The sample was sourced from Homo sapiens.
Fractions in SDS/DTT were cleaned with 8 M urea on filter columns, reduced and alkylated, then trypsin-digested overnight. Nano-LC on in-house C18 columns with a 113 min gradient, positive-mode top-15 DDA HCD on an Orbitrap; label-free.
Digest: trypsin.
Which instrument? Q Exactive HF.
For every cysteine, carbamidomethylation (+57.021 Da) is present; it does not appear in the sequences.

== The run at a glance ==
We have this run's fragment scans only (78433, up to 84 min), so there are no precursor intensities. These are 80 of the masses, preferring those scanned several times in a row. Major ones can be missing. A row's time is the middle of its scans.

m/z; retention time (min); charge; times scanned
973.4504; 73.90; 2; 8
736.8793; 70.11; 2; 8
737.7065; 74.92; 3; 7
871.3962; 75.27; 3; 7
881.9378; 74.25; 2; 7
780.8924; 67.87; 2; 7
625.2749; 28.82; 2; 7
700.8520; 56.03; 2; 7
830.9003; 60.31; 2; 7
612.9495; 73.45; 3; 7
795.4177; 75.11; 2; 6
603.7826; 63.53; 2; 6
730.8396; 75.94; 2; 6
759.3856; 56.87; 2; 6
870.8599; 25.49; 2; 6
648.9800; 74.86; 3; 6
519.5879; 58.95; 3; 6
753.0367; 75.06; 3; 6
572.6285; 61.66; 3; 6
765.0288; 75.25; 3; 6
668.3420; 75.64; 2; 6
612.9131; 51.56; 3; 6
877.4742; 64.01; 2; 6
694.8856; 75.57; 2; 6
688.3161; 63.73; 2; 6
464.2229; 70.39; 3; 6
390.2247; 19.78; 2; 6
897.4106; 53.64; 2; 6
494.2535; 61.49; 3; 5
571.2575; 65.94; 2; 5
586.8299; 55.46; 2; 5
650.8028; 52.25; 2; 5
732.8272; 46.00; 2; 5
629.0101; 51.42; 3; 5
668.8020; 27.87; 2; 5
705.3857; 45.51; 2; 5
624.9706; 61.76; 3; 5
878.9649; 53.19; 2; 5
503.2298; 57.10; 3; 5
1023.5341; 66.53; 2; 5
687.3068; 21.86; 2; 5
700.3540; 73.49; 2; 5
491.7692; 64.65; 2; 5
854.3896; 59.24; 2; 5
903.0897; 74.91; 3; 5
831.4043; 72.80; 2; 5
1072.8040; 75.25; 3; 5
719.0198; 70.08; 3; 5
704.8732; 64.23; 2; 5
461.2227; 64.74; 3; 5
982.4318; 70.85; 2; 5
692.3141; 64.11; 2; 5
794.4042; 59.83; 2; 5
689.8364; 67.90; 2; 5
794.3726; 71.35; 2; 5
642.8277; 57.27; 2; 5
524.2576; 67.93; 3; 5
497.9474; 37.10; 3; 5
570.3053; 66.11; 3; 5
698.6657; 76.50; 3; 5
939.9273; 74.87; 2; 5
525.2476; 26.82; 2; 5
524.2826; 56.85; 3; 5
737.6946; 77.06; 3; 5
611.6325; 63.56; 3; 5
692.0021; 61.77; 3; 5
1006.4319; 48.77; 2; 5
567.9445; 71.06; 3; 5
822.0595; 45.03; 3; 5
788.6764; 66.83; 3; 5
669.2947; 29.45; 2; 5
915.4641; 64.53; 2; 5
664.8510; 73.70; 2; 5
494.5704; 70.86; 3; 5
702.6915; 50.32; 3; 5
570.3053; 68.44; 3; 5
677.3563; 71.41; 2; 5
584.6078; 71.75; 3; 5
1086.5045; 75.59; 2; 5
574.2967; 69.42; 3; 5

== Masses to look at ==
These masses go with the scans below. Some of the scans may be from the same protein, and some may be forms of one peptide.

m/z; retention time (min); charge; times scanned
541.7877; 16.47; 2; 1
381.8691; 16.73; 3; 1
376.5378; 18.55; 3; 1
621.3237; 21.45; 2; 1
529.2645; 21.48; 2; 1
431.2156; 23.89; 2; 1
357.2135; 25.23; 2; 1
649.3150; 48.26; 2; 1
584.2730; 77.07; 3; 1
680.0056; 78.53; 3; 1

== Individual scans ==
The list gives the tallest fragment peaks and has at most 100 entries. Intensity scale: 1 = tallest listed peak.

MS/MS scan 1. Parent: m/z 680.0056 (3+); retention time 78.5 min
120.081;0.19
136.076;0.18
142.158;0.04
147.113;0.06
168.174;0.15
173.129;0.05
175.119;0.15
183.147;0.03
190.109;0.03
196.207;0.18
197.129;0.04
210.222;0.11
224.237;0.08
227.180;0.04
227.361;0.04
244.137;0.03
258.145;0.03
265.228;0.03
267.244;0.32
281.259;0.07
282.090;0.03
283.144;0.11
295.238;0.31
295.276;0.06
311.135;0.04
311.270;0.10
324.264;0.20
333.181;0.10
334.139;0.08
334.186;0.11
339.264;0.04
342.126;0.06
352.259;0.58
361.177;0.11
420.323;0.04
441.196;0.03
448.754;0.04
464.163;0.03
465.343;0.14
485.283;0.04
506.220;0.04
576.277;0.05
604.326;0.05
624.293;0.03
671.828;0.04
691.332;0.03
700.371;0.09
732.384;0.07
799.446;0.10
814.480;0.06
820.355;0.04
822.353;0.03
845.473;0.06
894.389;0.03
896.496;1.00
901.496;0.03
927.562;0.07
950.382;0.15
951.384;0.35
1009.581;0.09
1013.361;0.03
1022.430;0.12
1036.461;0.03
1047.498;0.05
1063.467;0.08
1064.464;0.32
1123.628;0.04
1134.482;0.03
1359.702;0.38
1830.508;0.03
Proposed peptide: FYPEDVAEELIQDITQK [80%]
Labelled peaks: 120.081 [Imm-F], 136.076 [Imm-Y], 147.113 [y1], 258.145 [y2-NH3], 283.144 [a2], 311.135 [b2], 604.326 [y5], 732.384 [y6], 822.353 [b7], 845.473 [y7]

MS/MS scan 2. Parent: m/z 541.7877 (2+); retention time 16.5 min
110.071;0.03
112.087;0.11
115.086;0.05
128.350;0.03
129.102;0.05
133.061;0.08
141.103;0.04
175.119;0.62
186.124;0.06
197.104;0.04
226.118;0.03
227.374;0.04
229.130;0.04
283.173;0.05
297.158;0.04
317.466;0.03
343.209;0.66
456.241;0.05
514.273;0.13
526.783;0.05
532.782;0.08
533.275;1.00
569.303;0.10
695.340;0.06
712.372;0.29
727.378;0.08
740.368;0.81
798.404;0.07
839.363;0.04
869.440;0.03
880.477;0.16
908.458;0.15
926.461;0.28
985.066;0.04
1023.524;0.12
Proposed peptide: RGAAASPEPAR [99%]
Labelled peaks: 112.087 [Imm-R-NH3], 175.119 [y1], 197.104 [b2-NH3], 229.130 [y2-NH3], 297.158 [b7-H2O++], 343.209 [y3], 514.273 [b6], 532.782 [p-H2O++], 533.275 [p-NH3++], 569.303 [y5], 712.372 [a8], 727.378 [y7], 740.368 [b8], 798.404 [y8], 869.440 [y9], 908.458 [b10], 926.461 [y10]

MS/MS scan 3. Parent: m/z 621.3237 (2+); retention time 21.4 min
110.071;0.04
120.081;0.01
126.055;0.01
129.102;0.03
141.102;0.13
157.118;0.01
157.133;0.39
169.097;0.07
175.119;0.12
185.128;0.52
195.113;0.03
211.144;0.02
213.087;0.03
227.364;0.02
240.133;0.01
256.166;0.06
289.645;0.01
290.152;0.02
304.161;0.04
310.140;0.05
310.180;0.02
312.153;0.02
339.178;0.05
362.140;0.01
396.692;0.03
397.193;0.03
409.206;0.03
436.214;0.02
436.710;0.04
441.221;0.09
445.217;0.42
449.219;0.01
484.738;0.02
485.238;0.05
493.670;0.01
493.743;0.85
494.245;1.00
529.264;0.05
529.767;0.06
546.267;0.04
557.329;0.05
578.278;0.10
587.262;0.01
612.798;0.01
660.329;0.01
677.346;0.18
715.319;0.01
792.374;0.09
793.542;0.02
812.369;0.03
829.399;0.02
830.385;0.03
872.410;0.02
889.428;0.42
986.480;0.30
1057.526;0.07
Proposed peptide: ALAPPDVHHER [99%]
Labelled peaks: 110.071 [Imm-H], 141.102 [internal-AP-CO], 157.133 [a2], 169.097 [internal-AP], 175.119 [y1], 185.128 [b2], 195.113 [internal-PP], 213.087 [internal-PD], 256.166 [b3], 304.161 [y2], 310.140 [internal-PPD], 312.153 [internal-PDV], 339.178 [y5++], 396.692 [y6++], 409.206 [internal-PPDV], 436.214 [y7-H2O++], 441.221 [y3], 445.217 [y7++], 484.738 [y8-H2O++], 493.743 [y8++], 494.245 [y8++ M+1], 529.264 [y9++], 529.767 [y9++ M+1], 546.267 [internal-PPDVH], 578.278 [y4], 677.346 [y5], 715.319 [internal-PDVHHE], 792.374 [y6], 889.428 [y7], 986.480 [y8], 1057.526 [y9]

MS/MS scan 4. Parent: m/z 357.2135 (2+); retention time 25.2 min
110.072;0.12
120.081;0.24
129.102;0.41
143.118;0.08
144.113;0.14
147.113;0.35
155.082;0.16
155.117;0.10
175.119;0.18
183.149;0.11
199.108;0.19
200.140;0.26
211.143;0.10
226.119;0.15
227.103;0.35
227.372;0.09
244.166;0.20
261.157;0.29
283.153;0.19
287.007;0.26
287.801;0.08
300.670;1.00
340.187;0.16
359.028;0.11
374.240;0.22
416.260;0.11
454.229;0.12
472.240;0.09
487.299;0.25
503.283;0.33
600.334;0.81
Proposed peptide: IPELGGK [99%]
Labelled peaks: 129.102 [y1-H2O], 147.113 [y1], 183.149 [a2], 199.108 [internal-PE-CO], 211.143 [b2], 227.103 [internal-PE], 261.157 [y3], 300.670 [y6++], 340.187 [b3], 374.240 [y4], 454.229 [internal-PELGG], 503.283 [y5], 600.334 [y6]

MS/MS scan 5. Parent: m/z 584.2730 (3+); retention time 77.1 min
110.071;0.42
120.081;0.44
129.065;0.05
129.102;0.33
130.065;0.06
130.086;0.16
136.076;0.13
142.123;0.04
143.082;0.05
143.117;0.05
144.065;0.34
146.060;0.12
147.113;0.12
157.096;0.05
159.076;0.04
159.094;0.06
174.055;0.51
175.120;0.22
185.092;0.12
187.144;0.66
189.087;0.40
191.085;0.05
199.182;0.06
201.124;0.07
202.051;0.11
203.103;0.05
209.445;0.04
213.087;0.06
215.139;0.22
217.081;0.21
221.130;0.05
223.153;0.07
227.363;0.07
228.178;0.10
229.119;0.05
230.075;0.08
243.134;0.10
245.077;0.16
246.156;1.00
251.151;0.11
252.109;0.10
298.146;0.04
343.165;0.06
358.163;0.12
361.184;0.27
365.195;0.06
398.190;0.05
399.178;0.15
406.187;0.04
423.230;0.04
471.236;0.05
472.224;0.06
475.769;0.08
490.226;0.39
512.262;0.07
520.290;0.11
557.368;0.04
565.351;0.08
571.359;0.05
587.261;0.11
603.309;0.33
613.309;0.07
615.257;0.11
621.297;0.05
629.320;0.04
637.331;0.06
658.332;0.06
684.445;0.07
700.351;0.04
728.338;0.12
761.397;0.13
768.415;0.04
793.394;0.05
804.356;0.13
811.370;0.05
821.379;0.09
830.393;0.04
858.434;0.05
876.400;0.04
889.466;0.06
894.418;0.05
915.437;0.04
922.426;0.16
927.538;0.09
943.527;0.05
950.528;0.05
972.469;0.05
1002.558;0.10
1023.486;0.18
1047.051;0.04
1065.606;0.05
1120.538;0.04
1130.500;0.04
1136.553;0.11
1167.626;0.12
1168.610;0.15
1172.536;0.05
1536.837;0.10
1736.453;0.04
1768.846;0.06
Proposed peptide: DTFNHLTTW(diox)LEDAR [90%]
Labelled peaks: 110.071 [Imm-H], 120.081 [Imm-F], 159.094 [Imm-W], 175.120 [y1], 189.087 [a2], 217.081 [b2], 246.156 [y2], 358.163 [internal-LED], 361.184 [y3], 365.195 [internal-NHL], 399.178 [internal-FNH], 406.187 [b7-H2O++], 490.226 [y4], 512.262 [internal-FNHL], 587.261 [a5], 603.309 [y5], 615.257 [b5], 728.338 [b6], 804.356 [y6-NH3], 811.370 [b7-H2O], 821.379 [y6], 922.426 [y7], 1023.486 [y8], 1130.500 [b9-H2O], 1136.553 [y9]

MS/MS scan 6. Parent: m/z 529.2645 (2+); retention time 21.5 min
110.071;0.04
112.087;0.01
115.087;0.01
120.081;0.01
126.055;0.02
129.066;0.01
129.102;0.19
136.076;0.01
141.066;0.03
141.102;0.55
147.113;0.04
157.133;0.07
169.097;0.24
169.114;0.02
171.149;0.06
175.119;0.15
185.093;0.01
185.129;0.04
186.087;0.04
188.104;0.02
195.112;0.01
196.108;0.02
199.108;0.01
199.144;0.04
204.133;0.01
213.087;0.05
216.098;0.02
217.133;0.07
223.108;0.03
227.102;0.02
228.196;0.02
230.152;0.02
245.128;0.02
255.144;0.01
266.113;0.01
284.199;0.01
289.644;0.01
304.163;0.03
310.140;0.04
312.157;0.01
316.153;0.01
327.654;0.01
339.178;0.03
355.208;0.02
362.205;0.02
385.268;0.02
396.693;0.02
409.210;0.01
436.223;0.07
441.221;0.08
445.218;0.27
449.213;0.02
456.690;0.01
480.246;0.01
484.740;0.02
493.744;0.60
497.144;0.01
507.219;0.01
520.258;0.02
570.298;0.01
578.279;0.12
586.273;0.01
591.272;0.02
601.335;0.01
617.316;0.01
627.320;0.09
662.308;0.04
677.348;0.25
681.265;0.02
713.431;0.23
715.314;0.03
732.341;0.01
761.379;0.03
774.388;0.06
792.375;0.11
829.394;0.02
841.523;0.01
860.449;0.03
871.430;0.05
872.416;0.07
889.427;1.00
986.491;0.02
Relative to scan 3, the neutral mass is about 184.12 Da lighter. The peaks in common include that scan's y4, y5, y5++, y6, y6++, y7, y7++ and y8++.
Proposed peptide: APPDVHHER [99%]
Labelled peaks: 110.071 [Imm-H], 112.087 [Imm-R-NH3], 141.102 [a2], 169.097 [b2], 175.119 [y1], 185.093 [internal-PD-CO], 195.112 [internal-PP], 213.087 [internal-PD], 289.644 [y4++], 304.163 [y2], 310.140 [internal-PPD], 312.157 [internal-PDV], 339.178 [y5++], 396.693 [y6++], 409.210 [internal-PPDV], 441.221 [y3], 445.218 [y7++], 449.213 [internal-PDVH], 480.246 [b5], 484.740 [y8-H2O++], 493.744 [y8++], 520.258 [p-H2O++], 578.279 [y4], 586.273 [internal-PDVHH], 677.348 [y5], 715.314 [internal-PDVHHE], 792.375 [y6], 889.427 [y7]

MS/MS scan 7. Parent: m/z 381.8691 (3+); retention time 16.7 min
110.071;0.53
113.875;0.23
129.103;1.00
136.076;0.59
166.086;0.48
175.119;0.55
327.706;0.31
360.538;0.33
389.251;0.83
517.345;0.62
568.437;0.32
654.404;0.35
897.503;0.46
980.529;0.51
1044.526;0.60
Proposed peptide: VM(ox)DQHKLTR [99%]
Labelled peaks: 110.071 [Imm-H], 175.119 [y1], 327.706 [y5++], 360.538 [p-CH4SO+++], 389.251 [y3], 517.345 [y4], 654.404 [y5], 980.529 [y8-CH4SO], 1044.526 [y8]

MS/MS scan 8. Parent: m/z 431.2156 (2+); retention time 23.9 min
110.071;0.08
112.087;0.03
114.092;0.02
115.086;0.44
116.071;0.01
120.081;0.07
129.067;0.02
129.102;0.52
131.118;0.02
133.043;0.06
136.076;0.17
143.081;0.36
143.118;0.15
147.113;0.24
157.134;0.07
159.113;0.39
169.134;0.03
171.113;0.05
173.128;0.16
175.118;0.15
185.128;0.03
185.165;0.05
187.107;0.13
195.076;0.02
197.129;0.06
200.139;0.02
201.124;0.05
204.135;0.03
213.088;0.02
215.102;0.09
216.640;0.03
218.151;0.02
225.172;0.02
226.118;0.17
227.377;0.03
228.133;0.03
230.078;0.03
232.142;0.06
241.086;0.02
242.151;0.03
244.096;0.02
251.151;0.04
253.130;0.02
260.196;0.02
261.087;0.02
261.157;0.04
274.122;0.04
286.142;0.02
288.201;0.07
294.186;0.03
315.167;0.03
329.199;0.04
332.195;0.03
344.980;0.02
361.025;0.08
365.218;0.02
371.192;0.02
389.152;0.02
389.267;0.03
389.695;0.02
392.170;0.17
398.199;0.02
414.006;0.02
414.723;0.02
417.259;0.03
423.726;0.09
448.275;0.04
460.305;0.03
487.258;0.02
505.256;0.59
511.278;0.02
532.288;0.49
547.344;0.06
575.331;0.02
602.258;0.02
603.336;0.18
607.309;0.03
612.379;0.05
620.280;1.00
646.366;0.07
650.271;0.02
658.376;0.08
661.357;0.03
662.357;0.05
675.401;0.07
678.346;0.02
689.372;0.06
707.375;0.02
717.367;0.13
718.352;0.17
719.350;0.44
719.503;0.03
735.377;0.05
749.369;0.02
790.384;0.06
Proposed peptide: AAVDLCGR [99%]
Labelled peaks: 112.087 [Imm-R-NH3], 115.086 [a2], 133.043 [Imm-C(cam)], 143.081 [b2], 175.118 [y1], 232.142 [y2], 242.151 [b3], 253.130 [y4++], 389.152 [internal-DLC], 392.170 [y3], 505.256 [y4], 620.280 [y5], 719.350 [y6], 790.384 [y7]

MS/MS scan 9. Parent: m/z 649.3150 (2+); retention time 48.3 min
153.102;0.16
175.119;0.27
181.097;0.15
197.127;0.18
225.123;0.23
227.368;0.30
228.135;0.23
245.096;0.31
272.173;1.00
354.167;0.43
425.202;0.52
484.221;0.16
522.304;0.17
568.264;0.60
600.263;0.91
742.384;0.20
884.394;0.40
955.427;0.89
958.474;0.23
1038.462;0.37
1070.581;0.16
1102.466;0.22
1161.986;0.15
Proposed peptide: (pyro)-QLEAMVQQDPR [99%]
Labelled peaks: 175.119 [y1], 197.127 [a2], 225.123 [b2], 272.173 [y2], 354.167 [b3], 425.202 [b4], 742.384 [y6]

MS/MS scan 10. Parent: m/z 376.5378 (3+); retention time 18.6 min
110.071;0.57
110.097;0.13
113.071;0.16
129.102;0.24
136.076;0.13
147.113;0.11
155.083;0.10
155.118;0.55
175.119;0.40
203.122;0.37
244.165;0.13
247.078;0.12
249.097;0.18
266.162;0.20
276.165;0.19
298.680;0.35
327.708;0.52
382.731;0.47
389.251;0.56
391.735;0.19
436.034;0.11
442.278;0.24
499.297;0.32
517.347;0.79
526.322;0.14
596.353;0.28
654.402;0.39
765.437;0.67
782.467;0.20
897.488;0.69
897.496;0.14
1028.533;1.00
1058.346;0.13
Against scan 7, the neutral mass is about 15.99 Da lighter. The peaks in common include scan 7's y1, y3, y4, y5 and y5++. Moved by the same mass: scan 7's y8 to 1028.533.
Proposed peptide: VMDQHKLTR [99%]
Labelled peaks: 110.071 [Imm-H], 175.119 [y1], 203.122 [a2], 266.162 [internal-HK], 276.165 [y2], 327.708 [y5++], 382.731 [y6-H2O++], 389.251 [y3], 391.735 [y6++], 517.347 [y4], 654.402 [y5], 765.437 [y6-NH3], 782.467 [y6], 897.488 [y7], 1028.533 [y8]

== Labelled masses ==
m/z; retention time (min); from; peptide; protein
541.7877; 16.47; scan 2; RGAAASPEPAR; MXRA7
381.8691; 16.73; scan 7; VM(ox)DQHKLTR; EZR
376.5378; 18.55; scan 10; VMDQHKLTR; EZR
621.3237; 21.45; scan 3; ALAPPDVHHER; SLC30A7
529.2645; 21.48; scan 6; APPDVHHER; SLC30A7
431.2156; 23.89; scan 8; AAVDLCGR; TRAPPC12
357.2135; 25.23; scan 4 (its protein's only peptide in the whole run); IPELGGK; KMT2C (rests on one peptide)
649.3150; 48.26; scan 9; (pyro)-QLEAMVQQDPR; TRAPPC12
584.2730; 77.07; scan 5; DTFNHLTTW(diox)LEDAR; RAB2A
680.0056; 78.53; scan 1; FYPEDVAEELIQDITQK (uncertain); EZR, if the peptide is right

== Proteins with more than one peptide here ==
- Scans 3 and 6: 2 peptides of Zinc transporter 7 (SLC30A7, Q8NEW0). These scans cover residues 130-140 of its 376 residues.
- Scans 8 and 9: 2 peptides of Trafficking protein particle complex subunit 12 (TRAPPC12, Q8WVT3). These scans cover residues 395-402 and 676-686 of its 735 residues.